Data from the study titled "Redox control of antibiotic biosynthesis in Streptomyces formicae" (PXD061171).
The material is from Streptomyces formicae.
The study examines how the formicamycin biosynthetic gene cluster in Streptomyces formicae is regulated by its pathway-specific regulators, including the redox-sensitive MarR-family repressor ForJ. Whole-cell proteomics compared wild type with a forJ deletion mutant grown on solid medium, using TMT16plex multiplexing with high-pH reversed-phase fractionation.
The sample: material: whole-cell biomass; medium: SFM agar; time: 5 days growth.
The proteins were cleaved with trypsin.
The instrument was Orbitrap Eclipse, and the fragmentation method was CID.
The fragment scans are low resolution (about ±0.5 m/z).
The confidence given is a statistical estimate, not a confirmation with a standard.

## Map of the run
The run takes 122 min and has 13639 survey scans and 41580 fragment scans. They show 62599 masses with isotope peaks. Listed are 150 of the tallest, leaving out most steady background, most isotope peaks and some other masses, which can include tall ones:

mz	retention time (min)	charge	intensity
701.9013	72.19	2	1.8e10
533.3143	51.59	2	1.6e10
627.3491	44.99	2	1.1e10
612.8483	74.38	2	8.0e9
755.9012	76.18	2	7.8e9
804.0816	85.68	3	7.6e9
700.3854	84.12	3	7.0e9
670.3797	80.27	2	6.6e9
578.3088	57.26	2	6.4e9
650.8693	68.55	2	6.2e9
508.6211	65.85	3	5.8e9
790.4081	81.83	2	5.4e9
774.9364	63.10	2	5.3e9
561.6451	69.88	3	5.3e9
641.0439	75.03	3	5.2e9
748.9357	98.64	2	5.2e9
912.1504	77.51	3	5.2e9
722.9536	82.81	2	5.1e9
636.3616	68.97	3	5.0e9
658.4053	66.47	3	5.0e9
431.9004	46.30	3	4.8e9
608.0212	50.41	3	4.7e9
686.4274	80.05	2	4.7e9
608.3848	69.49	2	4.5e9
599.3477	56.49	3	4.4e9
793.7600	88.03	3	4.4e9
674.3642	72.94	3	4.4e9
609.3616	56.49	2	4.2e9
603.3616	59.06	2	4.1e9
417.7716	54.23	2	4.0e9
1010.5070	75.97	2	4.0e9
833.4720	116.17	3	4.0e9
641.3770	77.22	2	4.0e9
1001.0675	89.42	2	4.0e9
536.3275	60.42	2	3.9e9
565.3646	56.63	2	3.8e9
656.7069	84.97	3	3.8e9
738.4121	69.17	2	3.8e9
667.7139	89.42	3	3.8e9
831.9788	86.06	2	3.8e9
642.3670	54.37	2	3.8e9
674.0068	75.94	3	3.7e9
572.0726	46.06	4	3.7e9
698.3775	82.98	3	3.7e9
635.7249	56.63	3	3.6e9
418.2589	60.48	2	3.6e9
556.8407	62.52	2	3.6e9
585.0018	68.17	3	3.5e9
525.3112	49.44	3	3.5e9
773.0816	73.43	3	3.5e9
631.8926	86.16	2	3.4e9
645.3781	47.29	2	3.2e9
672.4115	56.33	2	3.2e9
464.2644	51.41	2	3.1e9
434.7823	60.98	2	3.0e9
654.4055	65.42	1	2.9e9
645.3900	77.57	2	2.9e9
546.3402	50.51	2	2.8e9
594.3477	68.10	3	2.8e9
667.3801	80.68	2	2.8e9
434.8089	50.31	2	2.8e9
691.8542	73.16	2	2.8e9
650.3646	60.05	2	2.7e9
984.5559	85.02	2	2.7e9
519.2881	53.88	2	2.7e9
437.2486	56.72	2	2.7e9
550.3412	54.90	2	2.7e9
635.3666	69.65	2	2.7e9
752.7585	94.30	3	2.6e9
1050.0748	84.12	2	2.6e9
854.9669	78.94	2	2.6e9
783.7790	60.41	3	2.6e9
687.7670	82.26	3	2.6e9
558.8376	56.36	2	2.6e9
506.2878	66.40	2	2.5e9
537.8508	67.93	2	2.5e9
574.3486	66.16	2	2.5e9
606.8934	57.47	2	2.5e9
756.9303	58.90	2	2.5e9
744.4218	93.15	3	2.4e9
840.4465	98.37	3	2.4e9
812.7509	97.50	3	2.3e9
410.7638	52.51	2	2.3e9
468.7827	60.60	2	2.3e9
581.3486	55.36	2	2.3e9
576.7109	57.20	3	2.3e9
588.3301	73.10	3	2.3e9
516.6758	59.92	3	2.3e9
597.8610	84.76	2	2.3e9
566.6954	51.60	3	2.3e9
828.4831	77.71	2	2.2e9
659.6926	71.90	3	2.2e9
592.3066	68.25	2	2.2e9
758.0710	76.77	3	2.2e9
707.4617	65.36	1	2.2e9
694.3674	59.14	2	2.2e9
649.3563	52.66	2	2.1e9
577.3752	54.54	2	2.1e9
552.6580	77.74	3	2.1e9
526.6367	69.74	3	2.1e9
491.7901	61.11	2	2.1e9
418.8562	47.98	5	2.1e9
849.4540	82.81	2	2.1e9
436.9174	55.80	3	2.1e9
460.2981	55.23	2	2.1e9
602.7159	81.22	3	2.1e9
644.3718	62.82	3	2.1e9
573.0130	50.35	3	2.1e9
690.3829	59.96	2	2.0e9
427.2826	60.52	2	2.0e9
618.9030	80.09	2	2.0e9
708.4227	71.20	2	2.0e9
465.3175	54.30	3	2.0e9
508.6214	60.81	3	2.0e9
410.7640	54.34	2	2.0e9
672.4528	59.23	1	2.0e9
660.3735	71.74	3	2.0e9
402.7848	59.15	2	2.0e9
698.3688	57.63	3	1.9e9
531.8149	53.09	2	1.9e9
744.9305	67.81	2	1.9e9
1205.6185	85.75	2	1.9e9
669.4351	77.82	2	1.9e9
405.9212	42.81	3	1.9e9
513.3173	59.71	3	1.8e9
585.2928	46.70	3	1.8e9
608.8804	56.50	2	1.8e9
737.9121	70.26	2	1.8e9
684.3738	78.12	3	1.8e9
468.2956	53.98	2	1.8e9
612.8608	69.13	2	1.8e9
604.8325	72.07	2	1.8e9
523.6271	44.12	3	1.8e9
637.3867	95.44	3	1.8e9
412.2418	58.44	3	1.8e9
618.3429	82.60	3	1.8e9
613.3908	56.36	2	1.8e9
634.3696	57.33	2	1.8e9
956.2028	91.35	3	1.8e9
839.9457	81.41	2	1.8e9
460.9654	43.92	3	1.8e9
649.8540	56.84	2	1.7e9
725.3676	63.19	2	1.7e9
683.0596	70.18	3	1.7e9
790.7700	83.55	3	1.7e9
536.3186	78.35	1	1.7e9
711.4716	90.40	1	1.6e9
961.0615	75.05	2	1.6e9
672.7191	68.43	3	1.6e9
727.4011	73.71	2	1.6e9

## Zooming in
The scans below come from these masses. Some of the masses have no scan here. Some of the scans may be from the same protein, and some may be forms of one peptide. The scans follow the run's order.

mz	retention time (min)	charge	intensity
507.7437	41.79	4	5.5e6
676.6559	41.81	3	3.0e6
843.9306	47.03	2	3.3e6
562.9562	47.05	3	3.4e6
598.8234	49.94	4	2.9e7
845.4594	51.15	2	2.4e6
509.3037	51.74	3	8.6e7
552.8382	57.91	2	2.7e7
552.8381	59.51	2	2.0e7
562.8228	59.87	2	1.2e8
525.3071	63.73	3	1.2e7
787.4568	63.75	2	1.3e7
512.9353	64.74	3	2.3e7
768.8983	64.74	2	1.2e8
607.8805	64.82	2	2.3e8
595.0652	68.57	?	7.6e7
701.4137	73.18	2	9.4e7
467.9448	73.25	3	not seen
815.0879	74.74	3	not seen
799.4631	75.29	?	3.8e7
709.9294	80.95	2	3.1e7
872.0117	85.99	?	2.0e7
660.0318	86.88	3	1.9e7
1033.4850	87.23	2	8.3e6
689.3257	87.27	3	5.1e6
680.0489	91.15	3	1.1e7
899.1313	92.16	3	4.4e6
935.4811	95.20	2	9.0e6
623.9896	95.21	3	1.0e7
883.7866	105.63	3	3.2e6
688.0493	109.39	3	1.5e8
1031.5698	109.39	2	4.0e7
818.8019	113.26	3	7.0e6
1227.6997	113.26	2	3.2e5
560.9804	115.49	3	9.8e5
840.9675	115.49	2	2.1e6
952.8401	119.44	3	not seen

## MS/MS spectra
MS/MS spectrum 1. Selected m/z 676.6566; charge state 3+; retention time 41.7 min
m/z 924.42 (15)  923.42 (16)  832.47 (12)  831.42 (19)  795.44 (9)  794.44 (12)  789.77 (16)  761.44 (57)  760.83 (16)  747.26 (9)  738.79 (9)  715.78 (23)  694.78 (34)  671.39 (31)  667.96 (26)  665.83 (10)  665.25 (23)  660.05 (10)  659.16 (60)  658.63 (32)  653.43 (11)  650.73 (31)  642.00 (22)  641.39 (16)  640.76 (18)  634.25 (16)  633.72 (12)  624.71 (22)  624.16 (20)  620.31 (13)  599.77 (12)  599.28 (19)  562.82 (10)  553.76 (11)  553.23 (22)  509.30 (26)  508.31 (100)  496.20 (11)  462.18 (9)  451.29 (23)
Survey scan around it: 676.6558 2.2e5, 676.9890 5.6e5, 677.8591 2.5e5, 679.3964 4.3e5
Putative peptide: RHC(+57.02)VQLENC(+57.02)C(+57.02)YGK(+304.21) (secure, 99%)
Marked peaks: 451.29 = y1; 462.18 = b7 2+; 496.20 = y5 2+; 508.31 = y2; 509.30 = y2 13C; 553.23 = b4 or y6 2+; 599.28 = b9 2+; 671.39 = y3; 738.79 = y9 2+; 760.83 = b11 2+; 789.77 = b12 2+; 794.44 = b6; 831.42 = y4; 832.47 = y4 13C; 923.42 = b7

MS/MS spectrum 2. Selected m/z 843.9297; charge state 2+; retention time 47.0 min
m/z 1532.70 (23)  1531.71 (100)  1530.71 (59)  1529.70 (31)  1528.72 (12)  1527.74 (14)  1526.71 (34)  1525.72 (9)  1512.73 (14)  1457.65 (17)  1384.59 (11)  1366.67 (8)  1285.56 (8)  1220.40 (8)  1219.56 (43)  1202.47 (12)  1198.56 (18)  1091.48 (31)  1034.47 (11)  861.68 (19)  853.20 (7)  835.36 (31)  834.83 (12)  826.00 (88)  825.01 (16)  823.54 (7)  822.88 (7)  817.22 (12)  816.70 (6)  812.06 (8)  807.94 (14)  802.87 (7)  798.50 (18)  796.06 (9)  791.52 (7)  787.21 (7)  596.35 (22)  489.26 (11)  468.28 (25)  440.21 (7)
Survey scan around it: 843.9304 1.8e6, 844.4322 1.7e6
Putative peptide: (+304.21)-YQGGQSC(+57.02)ISVQR (secure, 99%)
Marked peaks: 440.21 = a1; 468.28 = b1; 489.26 = y4; 596.35 = b2; 835.36 = precursor-H2O 2+; 1034.47 = y9; 1091.48 = y10; 1198.56 = b8; 1202.47 = y11-NH3; 1219.56 = y11; 1220.40 = y11 13C; 1285.56 = b9; 1366.67 = b10-H2O; 1384.59 = b10; 1512.73 = b11

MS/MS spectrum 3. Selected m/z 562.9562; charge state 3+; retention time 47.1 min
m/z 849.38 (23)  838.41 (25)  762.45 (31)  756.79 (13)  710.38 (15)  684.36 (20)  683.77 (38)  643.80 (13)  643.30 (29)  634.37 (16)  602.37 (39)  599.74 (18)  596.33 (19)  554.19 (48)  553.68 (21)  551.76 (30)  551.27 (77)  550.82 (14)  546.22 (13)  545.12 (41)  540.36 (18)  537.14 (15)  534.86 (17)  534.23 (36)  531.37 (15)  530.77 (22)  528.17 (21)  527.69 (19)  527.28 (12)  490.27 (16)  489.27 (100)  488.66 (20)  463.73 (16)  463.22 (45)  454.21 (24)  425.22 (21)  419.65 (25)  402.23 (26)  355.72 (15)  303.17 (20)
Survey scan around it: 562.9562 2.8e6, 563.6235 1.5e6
Putative peptide: (+304.21)-YQGGQSC(+57.02)ISVQR (secure, 99%)
Marked peaks: 303.17 = y2; 402.23 = y3; 425.22 = y7 2+; 454.21 = b6-H2O 2+; 463.22 = b6 2+; 489.27 = y4; 490.27 = y4 13C; 534.23 = b7-H2O 2+; 596.33 = b2; 599.74 = b8 2+; 602.37 = y5; 634.37 = b9-H2O 2+; 643.30 = b9 2+; 683.77 = b10-H2O 2+; 710.38 = b4; 756.79 = b11 2+; 762.45 = y6; 838.41 = b5; 849.38 = y7

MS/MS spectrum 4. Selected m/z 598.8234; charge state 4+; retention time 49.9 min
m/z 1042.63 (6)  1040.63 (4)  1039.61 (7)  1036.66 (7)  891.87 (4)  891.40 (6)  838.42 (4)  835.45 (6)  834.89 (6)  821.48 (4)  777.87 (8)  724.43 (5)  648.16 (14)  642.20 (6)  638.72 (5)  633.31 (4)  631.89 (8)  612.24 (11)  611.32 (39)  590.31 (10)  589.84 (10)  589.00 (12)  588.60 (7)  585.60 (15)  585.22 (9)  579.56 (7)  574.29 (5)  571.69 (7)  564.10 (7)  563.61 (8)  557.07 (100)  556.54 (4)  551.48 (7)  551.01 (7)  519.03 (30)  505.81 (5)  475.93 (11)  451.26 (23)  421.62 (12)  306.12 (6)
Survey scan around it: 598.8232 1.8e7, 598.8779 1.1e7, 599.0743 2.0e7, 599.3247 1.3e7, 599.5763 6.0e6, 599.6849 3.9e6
Putative peptide: (+304.21)-TK(+304.21)GDHDYENLC(+57.02)K(+304.21) (secure, 99%)
Marked peaks: 421.62 = b6 3+; 451.26 = y1; 475.93 = b7 3+; 505.81 = b4 2+; 519.03 = y10 3+ or b8 3+; 557.07 = b9 3+ or y6-H2O 2+; 611.32 = y2; 612.24 = y2 13C; 631.89 = b6 2+; 648.16 = b11 3+; 724.43 = y3; 834.89 = b9 2+; 891.40 = b10 2+

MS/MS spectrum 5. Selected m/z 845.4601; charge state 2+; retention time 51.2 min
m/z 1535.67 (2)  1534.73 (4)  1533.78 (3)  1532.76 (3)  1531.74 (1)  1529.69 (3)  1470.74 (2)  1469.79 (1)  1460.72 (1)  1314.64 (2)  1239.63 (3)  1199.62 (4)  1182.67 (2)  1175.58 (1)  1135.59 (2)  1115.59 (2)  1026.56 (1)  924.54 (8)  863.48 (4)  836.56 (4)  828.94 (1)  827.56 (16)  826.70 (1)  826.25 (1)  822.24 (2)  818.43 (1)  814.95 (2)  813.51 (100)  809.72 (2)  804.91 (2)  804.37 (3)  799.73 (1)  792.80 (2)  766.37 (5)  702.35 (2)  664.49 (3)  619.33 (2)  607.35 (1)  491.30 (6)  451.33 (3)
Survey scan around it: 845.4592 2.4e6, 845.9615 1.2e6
Putative peptide: (+304.21)-ADQM(+15.99)PYGGVK(+304.21) (secure, 99%)
Marked peaks: 451.33 = y1; 491.30 = b2; 619.33 = b3; 664.49 = y4; 766.37 = b4; 827.56 = y5; 836.56 = precursor-H2O 2+; 863.48 = b5; 924.54 = y6; 1199.62 = y8; 1239.63 = b9

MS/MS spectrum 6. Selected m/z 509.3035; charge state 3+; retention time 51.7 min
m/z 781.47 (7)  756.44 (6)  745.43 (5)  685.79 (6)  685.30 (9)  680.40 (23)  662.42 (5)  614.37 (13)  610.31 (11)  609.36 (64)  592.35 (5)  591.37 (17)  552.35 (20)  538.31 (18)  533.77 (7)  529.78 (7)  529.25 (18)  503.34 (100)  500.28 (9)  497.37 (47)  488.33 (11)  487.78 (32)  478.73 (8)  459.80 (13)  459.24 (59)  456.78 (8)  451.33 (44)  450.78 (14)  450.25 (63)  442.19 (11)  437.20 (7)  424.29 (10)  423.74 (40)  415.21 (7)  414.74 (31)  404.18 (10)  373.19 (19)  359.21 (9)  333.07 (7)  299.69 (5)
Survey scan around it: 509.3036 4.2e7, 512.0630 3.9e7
Putative peptide: (+304.21)-HVGFTAGTK(+304.21) (secure, 99%)
Marked peaks: 299.69 = b3 2+; 373.19 = b4 2+; 414.74 = b5-H2O 2+; 423.74 = b5 2+; 442.19 = b1; 450.25 = b6-H2O 2+; 451.33 = y1; 459.24 = b6 2+; 478.73 = b7-H2O 2+; 487.78 = b7 2+; 503.34 = precursor-H2O 3+; 529.25 = b8-H2O 2+; 533.77 = y8-H2O 2+; 538.31 = b8 2+; 552.35 = y2; 591.37 = y3-H2O; 609.36 = y3; 610.31 = y3 13C; 662.42 = y4-H2O; 680.40 = y4; 745.43 = b4; 781.47 = y5

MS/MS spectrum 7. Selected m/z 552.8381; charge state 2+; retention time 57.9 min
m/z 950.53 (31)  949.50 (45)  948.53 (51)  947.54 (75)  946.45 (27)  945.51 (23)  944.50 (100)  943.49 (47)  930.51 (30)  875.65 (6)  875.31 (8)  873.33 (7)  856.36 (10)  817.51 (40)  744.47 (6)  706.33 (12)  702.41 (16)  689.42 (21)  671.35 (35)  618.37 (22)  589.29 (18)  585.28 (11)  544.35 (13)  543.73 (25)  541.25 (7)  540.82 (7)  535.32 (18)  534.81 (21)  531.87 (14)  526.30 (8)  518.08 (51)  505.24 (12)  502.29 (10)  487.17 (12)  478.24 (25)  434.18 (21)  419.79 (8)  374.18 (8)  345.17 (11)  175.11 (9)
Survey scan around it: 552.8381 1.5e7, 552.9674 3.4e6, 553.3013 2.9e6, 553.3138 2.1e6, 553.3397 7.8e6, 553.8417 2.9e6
Putative peptide: (+304.21)-EALAQLR (secure, 99%)
Marked peaks: 175.11 = y1; 434.18 = b1; 487.17 = y4 or b2-H2O; 505.24 = b2; 543.73 = precursor-H2O 2+; 618.37 = b3; 671.35 = y6; 689.42 = b4; 817.51 = b5; 930.51 = b6

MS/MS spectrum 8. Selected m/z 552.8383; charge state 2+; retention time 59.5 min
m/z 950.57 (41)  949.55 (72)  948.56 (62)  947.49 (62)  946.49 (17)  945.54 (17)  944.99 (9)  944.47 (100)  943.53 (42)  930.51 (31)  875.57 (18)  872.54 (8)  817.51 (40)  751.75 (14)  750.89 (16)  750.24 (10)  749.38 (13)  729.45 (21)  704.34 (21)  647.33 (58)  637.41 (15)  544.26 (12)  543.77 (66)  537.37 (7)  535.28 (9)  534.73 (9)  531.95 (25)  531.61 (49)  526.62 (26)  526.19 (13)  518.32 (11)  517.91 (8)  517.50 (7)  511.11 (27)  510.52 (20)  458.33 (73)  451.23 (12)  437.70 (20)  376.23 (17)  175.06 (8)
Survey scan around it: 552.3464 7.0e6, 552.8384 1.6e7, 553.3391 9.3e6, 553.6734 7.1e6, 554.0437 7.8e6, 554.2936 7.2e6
Putative peptide: (+304.21)-AAAEGLLR (secure, 98%)
Marked peaks: 175.06 = y1; 376.23 = b1; 458.33 = y4; 518.32 = b3; 543.77 = precursor-H2O 2+; 647.33 = b4; 704.34 = b5; 729.45 = y7; 817.51 = b6; 930.51 = b7

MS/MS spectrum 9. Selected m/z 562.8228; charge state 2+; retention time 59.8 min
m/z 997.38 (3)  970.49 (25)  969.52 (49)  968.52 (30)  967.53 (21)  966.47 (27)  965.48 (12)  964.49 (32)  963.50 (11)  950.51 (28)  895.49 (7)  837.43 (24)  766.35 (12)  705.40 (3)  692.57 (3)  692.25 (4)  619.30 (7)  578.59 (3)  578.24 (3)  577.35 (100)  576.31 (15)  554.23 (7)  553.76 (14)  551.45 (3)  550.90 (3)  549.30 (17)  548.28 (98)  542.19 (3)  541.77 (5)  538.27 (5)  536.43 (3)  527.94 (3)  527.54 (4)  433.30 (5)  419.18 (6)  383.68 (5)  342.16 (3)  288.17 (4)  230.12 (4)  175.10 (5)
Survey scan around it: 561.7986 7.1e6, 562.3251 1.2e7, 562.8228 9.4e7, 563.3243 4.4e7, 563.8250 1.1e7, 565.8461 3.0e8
Putative peptide: (+304.21)-QDAFALR (secure, 99%)
Marked peaks: 175.10 = y1; 288.17 = y2; 342.16 = y3-NH3; 433.30 = b1; 548.28 = b2; 549.30 = b2 13C; 553.76 = precursor-H2O 2+; 577.35 = y5; 578.24 = y5 13C; 619.30 = b3; 692.25 = y6; 766.35 = b4; 837.43 = b5; 950.51 = b6

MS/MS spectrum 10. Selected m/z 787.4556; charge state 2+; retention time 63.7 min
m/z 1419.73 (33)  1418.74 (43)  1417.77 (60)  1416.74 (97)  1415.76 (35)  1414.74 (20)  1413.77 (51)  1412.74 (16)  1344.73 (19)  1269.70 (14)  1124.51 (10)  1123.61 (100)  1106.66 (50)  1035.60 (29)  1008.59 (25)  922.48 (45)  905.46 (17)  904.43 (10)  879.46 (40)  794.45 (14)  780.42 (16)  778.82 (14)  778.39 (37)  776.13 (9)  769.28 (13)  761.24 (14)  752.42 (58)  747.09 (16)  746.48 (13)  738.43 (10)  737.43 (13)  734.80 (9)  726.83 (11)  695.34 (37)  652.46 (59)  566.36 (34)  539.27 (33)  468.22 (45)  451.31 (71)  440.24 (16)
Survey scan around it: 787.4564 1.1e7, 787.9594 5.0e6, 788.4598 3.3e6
Putative peptide: (+304.21)-YAIQVEDK(+304.21) (secure, 99%)
Marked peaks: 440.24 = a1; 451.31 = y1; 468.22 = b1; 539.27 = b2; 566.36 = y2; 652.46 = b3; 695.34 = y3; 778.39 = precursor-H2O 2+; 780.42 = b4; 794.45 = y4; 879.46 = b5; 904.43 = y5-H2O; 905.46 = y5-NH3; 922.48 = y5; 1008.59 = b6; 1035.60 = y6; 1106.66 = y7; 1123.61 = b7; 1124.51 = b7 13C

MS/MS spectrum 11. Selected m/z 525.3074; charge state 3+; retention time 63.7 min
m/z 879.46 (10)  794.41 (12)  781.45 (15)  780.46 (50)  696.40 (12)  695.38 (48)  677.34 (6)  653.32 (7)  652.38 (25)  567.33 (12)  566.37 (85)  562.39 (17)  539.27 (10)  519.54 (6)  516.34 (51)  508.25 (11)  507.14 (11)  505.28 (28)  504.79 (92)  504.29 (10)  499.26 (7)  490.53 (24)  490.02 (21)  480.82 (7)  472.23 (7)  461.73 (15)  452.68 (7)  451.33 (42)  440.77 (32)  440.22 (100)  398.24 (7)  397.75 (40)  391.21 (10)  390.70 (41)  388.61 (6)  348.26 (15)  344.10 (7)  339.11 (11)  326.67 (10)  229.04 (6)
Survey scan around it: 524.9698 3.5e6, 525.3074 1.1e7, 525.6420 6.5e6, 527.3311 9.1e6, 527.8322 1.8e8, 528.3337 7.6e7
The same neutral mass as scan 10, in a different charge state and at about the same time. Recurring here: that scan's b2, b3, b4, b5, y1, y2, y3 and y4.
Putative peptide: (+304.21)-YAIQVEDK(+304.21) (secure, 99%)
Marked peaks: 326.67 = b3 2+; 348.26 = y3 2+; 390.70 = b4 2+; 397.75 = y4 2+; 440.22 = b5 2+ or a1; 451.33 = y1; 452.68 = y5-H2O 2+; 461.73 = y5 2+; 504.79 = b6 2+; 519.54 = precursor-H2O 3+; 539.27 = b2; 562.39 = b7 2+; 566.37 = y2; 567.33 = y2 13C; 652.38 = b3; 653.32 = b3 13C; 677.34 = y3-H2O; 695.38 = y3; 696.40 = y3 13C; 780.46 = b4; 781.45 = b4 13C; 794.41 = y4; 879.46 = b5

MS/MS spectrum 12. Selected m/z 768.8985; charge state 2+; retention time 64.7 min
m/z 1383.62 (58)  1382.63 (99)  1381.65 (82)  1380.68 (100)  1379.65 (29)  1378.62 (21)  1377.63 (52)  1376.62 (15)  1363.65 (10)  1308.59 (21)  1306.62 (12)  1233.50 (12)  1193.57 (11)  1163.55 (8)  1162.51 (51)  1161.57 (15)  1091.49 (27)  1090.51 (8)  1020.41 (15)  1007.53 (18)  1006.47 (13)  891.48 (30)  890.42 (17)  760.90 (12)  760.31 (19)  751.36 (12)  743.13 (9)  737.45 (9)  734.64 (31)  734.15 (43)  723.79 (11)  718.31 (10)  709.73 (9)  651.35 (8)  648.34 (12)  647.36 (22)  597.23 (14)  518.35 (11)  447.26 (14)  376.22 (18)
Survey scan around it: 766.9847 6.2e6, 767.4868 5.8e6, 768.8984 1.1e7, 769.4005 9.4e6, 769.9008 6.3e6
Putative peptide: (+304.21)-AAAEAC(+57.02)QWIGR (probable, 90%)
Marked peaks: 376.22 = b1; 447.26 = b2; 518.35 = b3; 647.36 = b4; 648.34 = b4 13C; 718.31 = b5; 890.42 = y7; 1006.47 = b7; 1090.51 = y9; 1161.57 = y10

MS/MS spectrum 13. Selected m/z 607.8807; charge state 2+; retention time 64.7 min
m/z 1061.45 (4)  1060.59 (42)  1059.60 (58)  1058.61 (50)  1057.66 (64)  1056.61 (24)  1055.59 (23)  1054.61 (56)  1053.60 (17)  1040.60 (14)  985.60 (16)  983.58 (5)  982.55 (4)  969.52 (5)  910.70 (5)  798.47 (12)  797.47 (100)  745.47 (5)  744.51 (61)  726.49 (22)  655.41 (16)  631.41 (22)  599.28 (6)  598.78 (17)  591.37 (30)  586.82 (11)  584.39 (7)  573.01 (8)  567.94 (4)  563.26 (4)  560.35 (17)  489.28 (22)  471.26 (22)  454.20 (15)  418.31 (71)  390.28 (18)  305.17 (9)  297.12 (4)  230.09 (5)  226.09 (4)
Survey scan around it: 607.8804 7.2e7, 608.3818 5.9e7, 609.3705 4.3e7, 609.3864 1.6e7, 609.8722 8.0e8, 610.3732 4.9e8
Putative peptide: (+304.21)-IAAALPGAAR (secure, 99%)
Marked peaks: 390.28 = a1; 418.31 = b1; 454.20 = y5-NH3; 471.26 = y5; 489.28 = b2; 560.35 = b3; 584.39 = y6; 598.78 = precursor-H2O 2+; 631.41 = b4; 655.41 = y7; 726.49 = y8 or b5-H2O; 744.51 = b5; 745.47 = b5 13C; 797.47 = y9; 798.47 = y9 13C; 969.52 = b8; 1040.60 = b9

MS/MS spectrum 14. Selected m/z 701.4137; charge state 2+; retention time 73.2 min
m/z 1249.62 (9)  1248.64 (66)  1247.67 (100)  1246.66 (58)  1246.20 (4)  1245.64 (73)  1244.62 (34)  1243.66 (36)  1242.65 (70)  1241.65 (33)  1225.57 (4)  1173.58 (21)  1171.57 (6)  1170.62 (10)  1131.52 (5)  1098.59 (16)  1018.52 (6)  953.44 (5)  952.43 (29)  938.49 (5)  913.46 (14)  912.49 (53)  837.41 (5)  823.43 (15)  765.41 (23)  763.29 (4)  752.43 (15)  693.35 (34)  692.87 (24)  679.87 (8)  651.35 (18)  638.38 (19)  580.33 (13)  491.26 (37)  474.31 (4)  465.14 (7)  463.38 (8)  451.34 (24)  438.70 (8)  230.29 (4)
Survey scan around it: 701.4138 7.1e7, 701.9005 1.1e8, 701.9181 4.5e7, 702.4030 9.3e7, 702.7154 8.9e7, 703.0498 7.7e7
Putative peptide: (+304.21)-C(+57.02)TPVLAALPR (uncertain, 50%); alternatively none of these (uncertain, 50%)
Marked peaks: 465.14 = b1; 693.35 = precursor-NH3 2+

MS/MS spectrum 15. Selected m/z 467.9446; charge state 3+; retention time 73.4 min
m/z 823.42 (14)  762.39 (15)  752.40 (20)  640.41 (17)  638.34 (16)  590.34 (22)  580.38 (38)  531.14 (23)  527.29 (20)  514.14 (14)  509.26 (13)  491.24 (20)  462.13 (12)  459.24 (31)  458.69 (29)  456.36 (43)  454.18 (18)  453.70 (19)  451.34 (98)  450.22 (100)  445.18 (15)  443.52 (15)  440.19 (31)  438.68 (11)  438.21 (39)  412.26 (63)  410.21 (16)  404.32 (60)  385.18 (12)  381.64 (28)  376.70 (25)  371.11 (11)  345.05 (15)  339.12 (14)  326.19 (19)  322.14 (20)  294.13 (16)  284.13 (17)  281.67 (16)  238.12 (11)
Putative peptide: (+304.21)-C(+57.02)TPVLAALPR (probable, 90%)
Marked peaks: 385.18 = y3; 438.21 = b5 2+ or y4-H2O; 456.36 = y4; 462.13 = precursor-H2O 3+; 509.26 = b7 2+; 527.29 = y5; 640.41 = y6; 762.39 = b4

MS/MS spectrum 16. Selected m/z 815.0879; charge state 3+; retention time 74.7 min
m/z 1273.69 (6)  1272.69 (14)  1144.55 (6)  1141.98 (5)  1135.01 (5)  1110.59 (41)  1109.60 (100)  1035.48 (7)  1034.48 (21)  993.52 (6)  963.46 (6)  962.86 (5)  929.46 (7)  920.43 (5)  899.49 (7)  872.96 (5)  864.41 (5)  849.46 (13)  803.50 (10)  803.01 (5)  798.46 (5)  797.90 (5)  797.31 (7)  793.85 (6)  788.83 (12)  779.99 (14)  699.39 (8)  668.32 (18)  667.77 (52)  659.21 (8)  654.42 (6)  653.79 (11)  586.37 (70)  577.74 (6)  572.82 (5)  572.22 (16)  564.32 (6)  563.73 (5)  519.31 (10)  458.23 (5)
Putative peptide: (+304.21)-VDSQDANHYPLSLIGAPGER (secure, 99%)
Marked peaks: 458.23 = y4; 519.31 = b2; 586.37 = y6; 667.77 = b9 2+; 699.39 = y7; 788.83 = y15-H2O 2+; 797.90 = y15 2+; 849.46 = b5; 872.96 = b13 2+; 899.49 = y9; 920.43 = b6; 929.46 = b14 2+; 963.46 = y18 2+; 993.52 = b16 2+; 1034.48 = b7; 1035.48 = b7 13C; 1109.60 = y11; 1110.59 = y11 13C; 1135.01 = b19 2+; 1272.69 = y12; 1273.69 = y12 13C

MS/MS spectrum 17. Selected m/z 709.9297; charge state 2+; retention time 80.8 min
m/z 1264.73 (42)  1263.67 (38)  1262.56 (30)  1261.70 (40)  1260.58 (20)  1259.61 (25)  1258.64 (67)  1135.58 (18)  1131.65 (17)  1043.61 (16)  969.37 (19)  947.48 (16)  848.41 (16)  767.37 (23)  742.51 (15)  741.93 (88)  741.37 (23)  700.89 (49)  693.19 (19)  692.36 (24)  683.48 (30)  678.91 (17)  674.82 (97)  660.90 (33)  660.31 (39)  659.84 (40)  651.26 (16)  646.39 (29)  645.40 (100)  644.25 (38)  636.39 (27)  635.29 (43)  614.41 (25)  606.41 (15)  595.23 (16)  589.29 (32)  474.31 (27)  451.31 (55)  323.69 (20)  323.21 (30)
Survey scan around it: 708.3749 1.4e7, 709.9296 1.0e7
Putative peptide: (+304.21)-ATEELVLAIR (probable, 90%)
Marked peaks: 606.41 = b3; 700.89 = precursor-H2O 2+; 848.41 = b5; 947.48 = b6; 1043.61 = y9; 1131.65 = b8

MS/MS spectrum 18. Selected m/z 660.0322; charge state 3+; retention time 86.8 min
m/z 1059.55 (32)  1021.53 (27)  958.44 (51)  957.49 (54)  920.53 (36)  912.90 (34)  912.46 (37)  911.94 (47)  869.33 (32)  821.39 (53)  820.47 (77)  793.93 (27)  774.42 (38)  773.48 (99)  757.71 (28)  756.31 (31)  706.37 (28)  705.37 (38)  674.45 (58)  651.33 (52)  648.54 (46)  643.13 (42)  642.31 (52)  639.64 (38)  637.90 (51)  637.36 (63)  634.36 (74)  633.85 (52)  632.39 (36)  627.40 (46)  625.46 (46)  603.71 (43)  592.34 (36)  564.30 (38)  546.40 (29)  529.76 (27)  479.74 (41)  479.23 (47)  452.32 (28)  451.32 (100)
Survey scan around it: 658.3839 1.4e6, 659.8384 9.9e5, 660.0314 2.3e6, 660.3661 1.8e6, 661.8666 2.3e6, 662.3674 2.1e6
Putative peptide: (+304.21)-LQAGVFTHDLQAAFR (secure, 99%)
Marked peaks: 479.23 = y8 2+; 529.76 = y9 2+; 546.40 = b2; 592.34 = y5; 603.71 = y10 2+; 637.36 = b9 2+; 674.45 = b4; 705.37 = y6; 757.71 = b11 2+; 773.48 = b5; 774.42 = b5 13C; 793.93 = b12 2+; 820.47 = y7; 920.53 = b6; 957.49 = y8; 1021.53 = b7

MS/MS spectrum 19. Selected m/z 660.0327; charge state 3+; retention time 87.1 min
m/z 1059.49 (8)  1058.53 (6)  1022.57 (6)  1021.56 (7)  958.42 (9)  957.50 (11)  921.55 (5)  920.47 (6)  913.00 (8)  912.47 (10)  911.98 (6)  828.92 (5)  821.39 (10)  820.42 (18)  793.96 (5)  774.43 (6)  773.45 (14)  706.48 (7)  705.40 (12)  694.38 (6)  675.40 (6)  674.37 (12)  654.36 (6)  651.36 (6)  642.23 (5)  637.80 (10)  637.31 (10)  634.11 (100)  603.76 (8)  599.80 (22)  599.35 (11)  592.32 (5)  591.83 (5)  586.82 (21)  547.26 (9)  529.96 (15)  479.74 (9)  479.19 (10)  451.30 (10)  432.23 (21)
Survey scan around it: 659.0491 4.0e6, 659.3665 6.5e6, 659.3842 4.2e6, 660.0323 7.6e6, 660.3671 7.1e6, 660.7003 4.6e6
Same precursor as scan 18 and at about the same time. Shared peaks include scan 18's b9 2+, y5, y6, y7, y8, y8 2+, y9 2+ and y10 2+.
Putative peptide: (+304.21)-LQAGVFTHDLQAAFR (secure, 99%)
Marked peaks: 479.19 = y8 2+; 529.96 = y9 2+; 592.32 = y5; 599.35 = b3-H2O; 603.76 = y10 2+; 637.31 = b9 2+; 674.37 = b4; 675.40 = b4 13C; 694.38 = b10 2+; 705.40 = y6; 706.48 = y6 13C; 773.45 = b5; 774.43 = b5 13C; 820.42 = y7; 821.39 = y7 13C; 828.92 = b13 2+; 920.47 = b6; 957.50 = y8; 958.42 = y8 13C; 1021.56 = b7; 1058.53 = y9

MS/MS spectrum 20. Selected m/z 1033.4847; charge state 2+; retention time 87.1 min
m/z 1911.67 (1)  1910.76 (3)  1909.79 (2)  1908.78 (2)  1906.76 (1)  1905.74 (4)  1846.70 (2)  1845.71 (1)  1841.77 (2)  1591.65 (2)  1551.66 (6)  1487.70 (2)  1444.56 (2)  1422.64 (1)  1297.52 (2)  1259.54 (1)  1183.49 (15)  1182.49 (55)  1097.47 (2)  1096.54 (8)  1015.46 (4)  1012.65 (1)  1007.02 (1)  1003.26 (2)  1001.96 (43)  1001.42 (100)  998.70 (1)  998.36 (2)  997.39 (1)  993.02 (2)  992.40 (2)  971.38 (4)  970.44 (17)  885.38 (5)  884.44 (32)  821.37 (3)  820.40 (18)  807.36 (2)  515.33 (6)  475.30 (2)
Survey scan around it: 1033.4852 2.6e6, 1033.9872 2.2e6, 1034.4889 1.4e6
Putative peptide: (+304.21)-GLM(+15.99)FDPDYYEGPWR (secure, 99%)
Marked peaks: 475.30 = b2; 515.33 = y4; 807.36 = y6; 884.44 = b5; 885.38 = b5 13C; 970.44 = y7; 971.38 = y7 13C; 1096.54 = b7; 1097.47 = b7 13C; 1182.49 = y9; 1183.49 = y9 13C; 1259.54 = b8; 1422.64 = b9; 1444.56 = y11; 1551.66 = b10

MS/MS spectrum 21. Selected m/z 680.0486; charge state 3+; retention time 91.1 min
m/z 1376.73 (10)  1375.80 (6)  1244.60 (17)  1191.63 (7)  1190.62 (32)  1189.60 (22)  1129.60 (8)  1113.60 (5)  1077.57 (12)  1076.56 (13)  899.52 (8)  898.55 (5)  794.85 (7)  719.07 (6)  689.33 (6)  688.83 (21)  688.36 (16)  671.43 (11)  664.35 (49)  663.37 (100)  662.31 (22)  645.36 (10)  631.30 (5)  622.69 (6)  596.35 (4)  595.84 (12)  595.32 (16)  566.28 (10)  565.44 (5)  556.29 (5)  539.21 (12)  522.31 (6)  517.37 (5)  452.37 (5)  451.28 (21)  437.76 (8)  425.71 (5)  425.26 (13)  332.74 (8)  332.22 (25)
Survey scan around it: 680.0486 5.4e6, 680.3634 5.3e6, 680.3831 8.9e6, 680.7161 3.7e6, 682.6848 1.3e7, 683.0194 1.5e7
Putative peptide: (+304.21)-VILDESDLWPDK(+304.21) (secure, 99%)
Marked peaks: 332.22 = y3 2+; 425.26 = y4 2+; 437.76 = b5 2+; 451.28 = y1; 452.37 = y1 13C; 517.37 = b2; 539.21 = y6 2+ or b7 2+; 566.28 = y2; 595.32 = b8 2+; 645.36 = y3-H2O; 663.37 = y3; 664.35 = y3 13C; 688.83 = b9 2+; 794.85 = b11 2+; 1076.56 = b7; 1189.60 = b8; 1375.80 = b9

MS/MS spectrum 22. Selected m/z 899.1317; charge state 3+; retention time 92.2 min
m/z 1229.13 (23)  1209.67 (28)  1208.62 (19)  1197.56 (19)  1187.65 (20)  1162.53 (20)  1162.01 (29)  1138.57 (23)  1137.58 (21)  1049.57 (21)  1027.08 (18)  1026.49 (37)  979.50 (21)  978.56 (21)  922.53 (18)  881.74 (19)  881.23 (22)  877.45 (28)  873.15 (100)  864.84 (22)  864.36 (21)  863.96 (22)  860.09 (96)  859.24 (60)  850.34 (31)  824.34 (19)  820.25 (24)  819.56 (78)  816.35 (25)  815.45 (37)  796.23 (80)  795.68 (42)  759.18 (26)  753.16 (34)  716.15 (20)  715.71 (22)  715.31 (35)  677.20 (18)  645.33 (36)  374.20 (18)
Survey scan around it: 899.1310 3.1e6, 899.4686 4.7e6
Putative peptide: (+304.21)-NYLNITYFGQQAYGIEAAAQR (probable, 90%)
Marked peaks: 374.20 = y3; 645.33 = y6; 815.45 = y8; 816.35 = y8 13C; 824.34 = b11 2+; 850.34 = b12-H2O 2+; 859.24 = b12 2+; 922.53 = b5; 978.56 = y9; 1026.49 = b15 2+; 1049.57 = y10; 1162.01 = b18 2+; 1197.56 = b19 2+

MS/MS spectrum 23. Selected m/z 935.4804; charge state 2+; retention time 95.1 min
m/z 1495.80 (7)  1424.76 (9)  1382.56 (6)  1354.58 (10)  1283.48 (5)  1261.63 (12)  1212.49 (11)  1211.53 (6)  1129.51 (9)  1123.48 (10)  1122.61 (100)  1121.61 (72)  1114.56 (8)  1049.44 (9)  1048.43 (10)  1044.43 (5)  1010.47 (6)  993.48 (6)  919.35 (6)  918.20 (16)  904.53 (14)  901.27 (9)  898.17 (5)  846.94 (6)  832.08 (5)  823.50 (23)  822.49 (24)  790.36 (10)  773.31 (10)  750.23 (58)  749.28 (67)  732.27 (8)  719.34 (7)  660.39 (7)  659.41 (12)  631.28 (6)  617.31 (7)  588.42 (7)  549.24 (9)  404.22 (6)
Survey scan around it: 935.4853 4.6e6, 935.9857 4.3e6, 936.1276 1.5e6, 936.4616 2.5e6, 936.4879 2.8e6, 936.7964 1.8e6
Putative peptide: (+304.21)-VIAAYLGEPFEENN (probable, 90%)
Marked peaks: 404.22 = b1; 588.42 = b3; 631.28 = a4; 659.41 = b4; 732.27 = y6-NH3; 749.28 = y6; 822.49 = b5; 1048.43 = y9; 1121.61 = b8; 1211.53 = y10

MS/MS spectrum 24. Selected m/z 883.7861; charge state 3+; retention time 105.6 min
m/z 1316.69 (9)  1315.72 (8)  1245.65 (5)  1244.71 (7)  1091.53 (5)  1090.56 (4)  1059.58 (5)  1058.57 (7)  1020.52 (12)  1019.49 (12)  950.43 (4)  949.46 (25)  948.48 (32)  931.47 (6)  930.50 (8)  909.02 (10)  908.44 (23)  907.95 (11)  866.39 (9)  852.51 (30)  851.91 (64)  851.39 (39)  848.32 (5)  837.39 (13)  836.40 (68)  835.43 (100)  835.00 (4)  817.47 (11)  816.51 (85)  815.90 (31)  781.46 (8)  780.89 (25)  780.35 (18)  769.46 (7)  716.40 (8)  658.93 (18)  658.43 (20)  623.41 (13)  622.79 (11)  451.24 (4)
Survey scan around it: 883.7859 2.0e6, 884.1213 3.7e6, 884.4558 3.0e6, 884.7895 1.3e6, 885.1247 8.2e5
Putative peptide: (+304.21)-WVNLLQDAADEAALPTDAEFR (secure, 99%)
Marked peaks: 451.24 = y3; 658.43 = b9 2+; 780.89 = b11 2+; 815.90 = b12 2+; 835.43 = y7; 836.40 = y7 13C; 851.91 = b13 2+; 907.95 = b14 2+ or y17-H2O 2+; 948.48 = y8; 1019.49 = y9; 1058.57 = b6; 1059.58 = b6 13C; 1090.56 = y10; 1244.71 = b8; 1245.65 = b8 13C; 1315.72 = b9; 1316.69 = y12-H2O

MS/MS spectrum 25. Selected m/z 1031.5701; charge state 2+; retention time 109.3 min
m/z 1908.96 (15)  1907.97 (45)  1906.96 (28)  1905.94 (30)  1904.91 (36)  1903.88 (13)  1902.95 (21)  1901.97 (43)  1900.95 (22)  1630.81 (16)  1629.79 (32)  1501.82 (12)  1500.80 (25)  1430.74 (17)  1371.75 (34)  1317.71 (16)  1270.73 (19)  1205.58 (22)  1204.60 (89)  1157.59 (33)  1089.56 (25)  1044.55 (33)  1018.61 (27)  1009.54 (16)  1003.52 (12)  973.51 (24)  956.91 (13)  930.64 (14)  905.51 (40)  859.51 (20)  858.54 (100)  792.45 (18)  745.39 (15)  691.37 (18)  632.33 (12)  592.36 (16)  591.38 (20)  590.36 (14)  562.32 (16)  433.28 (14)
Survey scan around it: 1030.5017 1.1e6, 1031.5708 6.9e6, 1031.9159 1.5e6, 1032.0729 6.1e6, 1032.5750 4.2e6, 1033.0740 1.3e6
Putative peptide: (+304.21)-QEETLLADILNLTER (secure, 99%)
Marked peaks: 433.28 = b1; 562.32 = b2; 632.33 = y5; 691.37 = b3; 745.39 = y6; 792.45 = b4; 858.54 = y7; 859.51 = y7 13C; 905.51 = b5; 973.51 = y8; 1018.61 = b6; 1044.55 = y9; 1089.56 = b7; 1157.59 = y10; 1204.60 = b8; 1205.58 = b8 13C; 1270.73 = y11; 1317.71 = b9; 1371.75 = y12; 1430.74 = b10; 1500.80 = y13; 1501.82 = y13 13C; 1629.79 = y14; 1630.81 = y14 13C

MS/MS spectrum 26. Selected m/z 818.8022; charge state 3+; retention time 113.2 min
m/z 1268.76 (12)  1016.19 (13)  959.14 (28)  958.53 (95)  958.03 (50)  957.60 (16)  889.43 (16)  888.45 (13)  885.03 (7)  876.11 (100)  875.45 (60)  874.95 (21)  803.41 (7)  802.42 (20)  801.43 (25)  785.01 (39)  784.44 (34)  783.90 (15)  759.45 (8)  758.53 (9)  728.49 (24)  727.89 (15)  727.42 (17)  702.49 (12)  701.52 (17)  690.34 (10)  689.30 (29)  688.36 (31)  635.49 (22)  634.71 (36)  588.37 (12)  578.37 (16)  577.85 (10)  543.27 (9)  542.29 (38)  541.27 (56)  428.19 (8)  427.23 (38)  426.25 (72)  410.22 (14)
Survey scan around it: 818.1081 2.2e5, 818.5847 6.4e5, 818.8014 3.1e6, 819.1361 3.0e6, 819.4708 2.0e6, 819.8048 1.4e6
Putative peptide: (+304.21)-LAVLGPGELIGELSLFDPGPR (probable, 90%)
Marked peaks: 426.25 = y4; 541.27 = y5; 577.85 = b9 2+; 588.37 = b3; 634.71 = b10 2+; 688.36 = y6; 701.52 = b4; 727.42 = b12 2+; 758.53 = b5; 783.90 = b13 2+; 801.43 = y7; 874.95 = b15-H2O 2+; 888.45 = y8; 958.03 = b16 2+

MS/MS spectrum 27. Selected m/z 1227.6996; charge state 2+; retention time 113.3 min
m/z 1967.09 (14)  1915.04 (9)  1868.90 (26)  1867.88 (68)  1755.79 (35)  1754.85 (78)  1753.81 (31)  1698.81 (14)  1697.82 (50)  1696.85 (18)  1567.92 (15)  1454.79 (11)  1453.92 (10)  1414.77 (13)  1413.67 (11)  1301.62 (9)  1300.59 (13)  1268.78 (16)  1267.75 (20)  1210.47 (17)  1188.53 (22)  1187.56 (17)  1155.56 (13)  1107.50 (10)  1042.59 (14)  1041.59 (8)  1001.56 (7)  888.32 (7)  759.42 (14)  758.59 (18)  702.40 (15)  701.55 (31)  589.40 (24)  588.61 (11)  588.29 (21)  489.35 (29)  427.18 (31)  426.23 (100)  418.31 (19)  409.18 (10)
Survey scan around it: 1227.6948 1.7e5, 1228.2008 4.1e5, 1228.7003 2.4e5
Same neutral mass as scan 26, at another charge and at about the same time. Shared peaks include that scan's b3, b4, b5, y4 and y8.
Putative peptide: (+304.21)-LAVLGPGELIGELSLFDPGPR (secure, 99%)
Marked peaks: 409.18 = y4-NH3; 418.31 = b1; 426.23 = y4; 427.18 = y4 13C; 489.35 = b2; 588.29 = b3; 701.55 = b4; 702.40 = b4 13C; 758.59 = b5; 888.32 = y8; 1001.56 = y9; 1041.59 = b8; 1187.56 = y11; 1267.75 = b10; 1268.78 = b10 13C; 1300.59 = y12; 1301.62 = y12 13C; 1413.67 = y13; 1453.92 = b12; 1696.85 = y16; 1753.81 = y17

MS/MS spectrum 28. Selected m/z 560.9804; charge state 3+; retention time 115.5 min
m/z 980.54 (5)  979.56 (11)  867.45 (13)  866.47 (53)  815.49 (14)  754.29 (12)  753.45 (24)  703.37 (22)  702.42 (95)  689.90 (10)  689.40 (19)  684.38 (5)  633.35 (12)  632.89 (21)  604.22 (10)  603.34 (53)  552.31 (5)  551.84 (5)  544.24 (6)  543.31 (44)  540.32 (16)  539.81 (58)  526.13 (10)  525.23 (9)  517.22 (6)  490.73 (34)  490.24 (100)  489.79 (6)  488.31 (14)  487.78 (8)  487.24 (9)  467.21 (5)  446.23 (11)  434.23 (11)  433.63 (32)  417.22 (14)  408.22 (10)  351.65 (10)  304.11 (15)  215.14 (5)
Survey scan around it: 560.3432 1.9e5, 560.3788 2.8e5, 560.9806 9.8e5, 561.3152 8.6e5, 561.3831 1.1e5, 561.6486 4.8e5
Putative peptide: (+304.21)-FWDLIVDALER (secure, 99%)
Marked peaks: 304.11 = y2; 351.65 = y6 2+; 408.22 = y7 2+; 417.22 = y3; 488.31 = y4; 490.24 = b5 2+; 539.81 = b6 2+; 603.34 = y5; 604.22 = y5 13C; 632.89 = b8 2+; 684.38 = y6-H2O; 689.40 = b9 2+; 702.42 = y6; 703.37 = y6 13C; 753.45 = b3; 754.29 = b3 13C; 815.49 = y7; 866.47 = b4; 867.45 = b4 13C; 979.56 = b5; 980.54 = b5 13C

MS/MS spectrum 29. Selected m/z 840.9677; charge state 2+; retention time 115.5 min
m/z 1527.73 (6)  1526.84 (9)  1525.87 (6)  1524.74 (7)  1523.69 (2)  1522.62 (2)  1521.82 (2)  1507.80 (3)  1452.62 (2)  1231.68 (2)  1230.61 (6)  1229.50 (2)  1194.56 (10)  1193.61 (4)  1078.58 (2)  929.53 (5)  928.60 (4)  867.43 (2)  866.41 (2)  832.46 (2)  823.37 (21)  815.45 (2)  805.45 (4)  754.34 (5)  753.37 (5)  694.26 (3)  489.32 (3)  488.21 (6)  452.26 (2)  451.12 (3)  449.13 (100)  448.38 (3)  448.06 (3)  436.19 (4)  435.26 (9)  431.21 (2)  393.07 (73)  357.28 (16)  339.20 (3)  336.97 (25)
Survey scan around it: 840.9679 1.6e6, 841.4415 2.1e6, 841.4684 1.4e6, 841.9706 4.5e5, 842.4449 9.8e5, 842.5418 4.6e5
Same neutral mass as scan 28, in a different charge state and at about the same time. Recurring here: scan 28's b3, b4, y4 and y7.
Putative peptide: (+304.21)-FWDLIVDALER (probable, 90%)
Marked peaks: 488.21 = y4; 753.37 = b3; 815.45 = y7; 866.41 = b4; 928.60 = y8; 1078.58 = b6; 1193.61 = b7

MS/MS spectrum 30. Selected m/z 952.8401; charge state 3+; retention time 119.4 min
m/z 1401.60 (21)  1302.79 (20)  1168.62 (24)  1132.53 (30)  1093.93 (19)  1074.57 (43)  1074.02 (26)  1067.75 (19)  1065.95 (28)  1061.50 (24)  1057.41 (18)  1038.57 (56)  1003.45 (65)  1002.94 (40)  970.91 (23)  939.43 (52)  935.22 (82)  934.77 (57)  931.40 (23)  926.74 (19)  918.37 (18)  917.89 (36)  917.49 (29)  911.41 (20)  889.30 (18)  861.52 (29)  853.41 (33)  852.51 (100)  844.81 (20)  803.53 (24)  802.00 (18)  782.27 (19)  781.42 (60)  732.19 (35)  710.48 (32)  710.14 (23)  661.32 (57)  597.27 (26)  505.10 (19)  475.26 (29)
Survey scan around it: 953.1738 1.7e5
Putative peptide: (+42.01)-AIEVAALAASGATSTVVGLAVTEAWTQAR (secure, 99%)
Marked peaks: 475.26 = y4; 597.27 = b6; 661.32 = y5; 710.48 = b7; 732.19 = y6; 781.42 = b8; 782.27 = b8 13C; 844.81 = y16 2+; 852.51 = b9; 853.41 = b9 13C; 861.52 = y7; 931.40 = y18 2+; 939.43 = b10; 1003.45 = y20 2+; 1038.57 = y21 2+; 1061.50 = y9; 1074.02 = y22 2+; 1132.53 = y10; 1168.62 = b13; 1302.79 = y12; 1401.60 = y13

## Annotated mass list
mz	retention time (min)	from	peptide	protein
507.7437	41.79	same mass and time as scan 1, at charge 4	RHC(+57.02)VQLENC(+57.02)C(+57.02)YGK(+304.21)	Glycosyl hydrolase family 109 protein (A0A291Q1E4)
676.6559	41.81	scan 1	RHC(+57.02)VQLENC(+57.02)C(+57.02)YGK(+304.21)	Glycosyl hydrolase family 109 protein (A0A291Q1E4)
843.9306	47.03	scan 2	(+304.21)-YQGGQSC(+57.02)ISVQR	Aldehyde dehydrogenase family protein (A0A291QGX0)
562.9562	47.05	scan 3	(+304.21)-YQGGQSC(+57.02)ISVQR	Aldehyde dehydrogenase family protein (A0A291QGX0)
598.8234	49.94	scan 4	(+304.21)-TK(+304.21)GDHDYENLC(+57.02)K(+304.21)	Glycosyl hydrolase family 109 protein (A0A291Q1E4)
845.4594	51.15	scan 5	(+304.21)-ADQM(+15.99)PYGGVK(+304.21)	Aldehyde dehydrogenase family protein (A0A291QGX0)
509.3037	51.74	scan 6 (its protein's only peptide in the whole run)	(+304.21)-HVGFTAGTK(+304.21)	Uncharacterized protein (A0A291QGR9) (rests on one peptide)
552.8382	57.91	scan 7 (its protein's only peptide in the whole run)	(+304.21)-EALAQLR	Flippase-like domain-containing protein (A0ABY3WUD2) (rests on one peptide)
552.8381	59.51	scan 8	(+304.21)-AAAEGLLR	Siderophore biosynthesis non-ribosomal peptide synthetase modules, Bacillibactin synthetase component F (A0A291Q2H8)
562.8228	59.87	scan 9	(+304.21)-QDAFALR	acetyl-CoA C-acyltransferase (A0A291QLH1)
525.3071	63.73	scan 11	(+304.21)-YAIQVEDK(+304.21)	Multimodular transpeptidase-transglycosylase (A0A291QCP3)
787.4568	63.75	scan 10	(+304.21)-YAIQVEDK(+304.21)	Multimodular transpeptidase-transglycosylase (A0A291QCP3)
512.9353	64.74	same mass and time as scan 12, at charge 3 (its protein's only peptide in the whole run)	(+304.21)-AAAEAC(+57.02)QWIGR	PPM-type phosphatase domain-containing protein (A0A291QIT8) (rests on one peptide)
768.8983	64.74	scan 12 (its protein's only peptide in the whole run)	(+304.21)-AAAEAC(+57.02)QWIGR	PPM-type phosphatase domain-containing protein (A0A291QIT8) (rests on one peptide)
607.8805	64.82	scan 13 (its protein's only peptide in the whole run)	(+304.21)-IAAALPGAAR	hemL (rests on one peptide)
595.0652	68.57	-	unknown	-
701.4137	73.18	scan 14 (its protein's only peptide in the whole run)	(+304.21)-C(+57.02)TPVLAALPR (only a guess)	Hydrolase TatD (A0A291QKI0), if the peptide is right (rests on one peptide)
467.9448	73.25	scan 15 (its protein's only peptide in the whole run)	(+304.21)-C(+57.02)TPVLAALPR	Hydrolase TatD (A0A291QKI0) (rests on one peptide)
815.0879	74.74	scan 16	(+304.21)-VDSQDANHYPLSLIGAPGER	Siderophore biosynthesis non-ribosomal peptide synthetase modules, Bacillibactin synthetase component F (A0A291Q2H8)
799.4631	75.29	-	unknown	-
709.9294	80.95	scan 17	(+304.21)-ATEELVLAIR	Branched-chain amino acid transport ATP-binding protein LivG (A0A291Q666)
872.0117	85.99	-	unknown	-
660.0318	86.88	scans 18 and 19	(+304.21)-LQAGVFTHDLQAAFR	Aldehyde dehydrogenase family protein (A0A291QGX0)
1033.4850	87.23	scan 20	(+304.21)-GLM(+15.99)FDPDYYEGPWR	Glycosyl hydrolase family 109 protein (A0A291Q1E4)
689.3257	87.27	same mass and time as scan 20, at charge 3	(+304.21)-GLM(+15.99)FDPDYYEGPWR	Glycosyl hydrolase family 109 protein (A0A291Q1E4)
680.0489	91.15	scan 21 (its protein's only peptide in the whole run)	(+304.21)-VILDESDLWPDK(+304.21)	ABC-type probable sulfate transporter, periplasmic binding protein (A0A291QIH2) (rests on one peptide)
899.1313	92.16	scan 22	(+304.21)-NYLNITYFGQQAYGIEAAAQR	Multimodular transpeptidase-transglycosylase (A0A291QCP3)
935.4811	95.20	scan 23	(+304.21)-VIAAYLGEPFEENN	Branched-chain amino acid transport ATP-binding protein LivG (A0A291Q666)
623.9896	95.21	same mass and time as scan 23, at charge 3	(+304.21)-VIAAYLGEPFEENN	Branched-chain amino acid transport ATP-binding protein LivG (A0A291Q666)
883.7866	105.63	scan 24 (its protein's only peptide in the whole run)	(+304.21)-WVNLLQDAADEAALPTDAEFR	Hemoglobin-like protein HbO (A0A291QEE9) (or a close relative) (rests on one peptide)
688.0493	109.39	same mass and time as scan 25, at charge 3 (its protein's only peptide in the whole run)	(+304.21)-QEETLLADILNLTER	Regulatory protein (A0A291Q2E2) (rests on one peptide)
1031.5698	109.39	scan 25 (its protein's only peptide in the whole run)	(+304.21)-QEETLLADILNLTER	Regulatory protein (A0A291Q2E2) (rests on one peptide)
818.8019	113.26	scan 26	(+304.21)-LAVLGPGELIGELSLFDPGPR	Crp/Fnr family transcriptional regulator (A0ABY3WD41)
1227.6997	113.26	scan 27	(+304.21)-LAVLGPGELIGELSLFDPGPR	Crp/Fnr family transcriptional regulator (A0ABY3WD41)
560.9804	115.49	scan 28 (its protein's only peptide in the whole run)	(+304.21)-FWDLIVDALER	Inosine-uridine preferring nucleoside hydrolase (A0A291QMW5) (rests on one peptide)
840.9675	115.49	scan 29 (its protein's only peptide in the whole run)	(+304.21)-FWDLIVDALER	Inosine-uridine preferring nucleoside hydrolase (A0A291QMW5) (rests on one peptide)
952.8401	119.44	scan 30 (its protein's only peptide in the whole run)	(+42.01)-AIEVAALAASGATSTVVGLAVTEAWTQAR	Transcriptional regulator, SARP family (A0A291Q8N1) (rests on one peptide)

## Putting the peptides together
- Scans 1, 4 and 20: 3 peptides of Glycosyl hydrolase family 109 protein (KY5_0521, A0A291Q1E4). These scans cover residues 137-148, 203-215 and 245-258 of its 481 residues.
- Scans 2, 3, 5, 18 and 19: 3 peptides of Aldehyde dehydrogenase family protein (KY5_5834, A0A291QGX0). These scans cover residues 281-292, 409-423 and 443-452 of its 481 residues.
- Scans 8 and 16: 2 peptides of Siderophore biosynthesis non-ribosomal peptide synthetase modules, Bacillibactin synthetase component F (KY5_0656c, A0A291Q2H8). These scans cover residues 52-59 and 373-392 of its 2397 residues.
- Scans 10, 11 and 22: 2 peptides of Multimodular transpeptidase-transglycosylase (KY5_4330c, A0A291QCP3). These scans cover residues 178-185 and 194-214 of its 759 residues.
- Scans 17 and 23: 2 peptides of Branched-chain amino acid transport ATP-binding protein LivG (KY5_1967, A0A291Q666). These scans cover residues 205-214 and 260-273 of its 273 residues.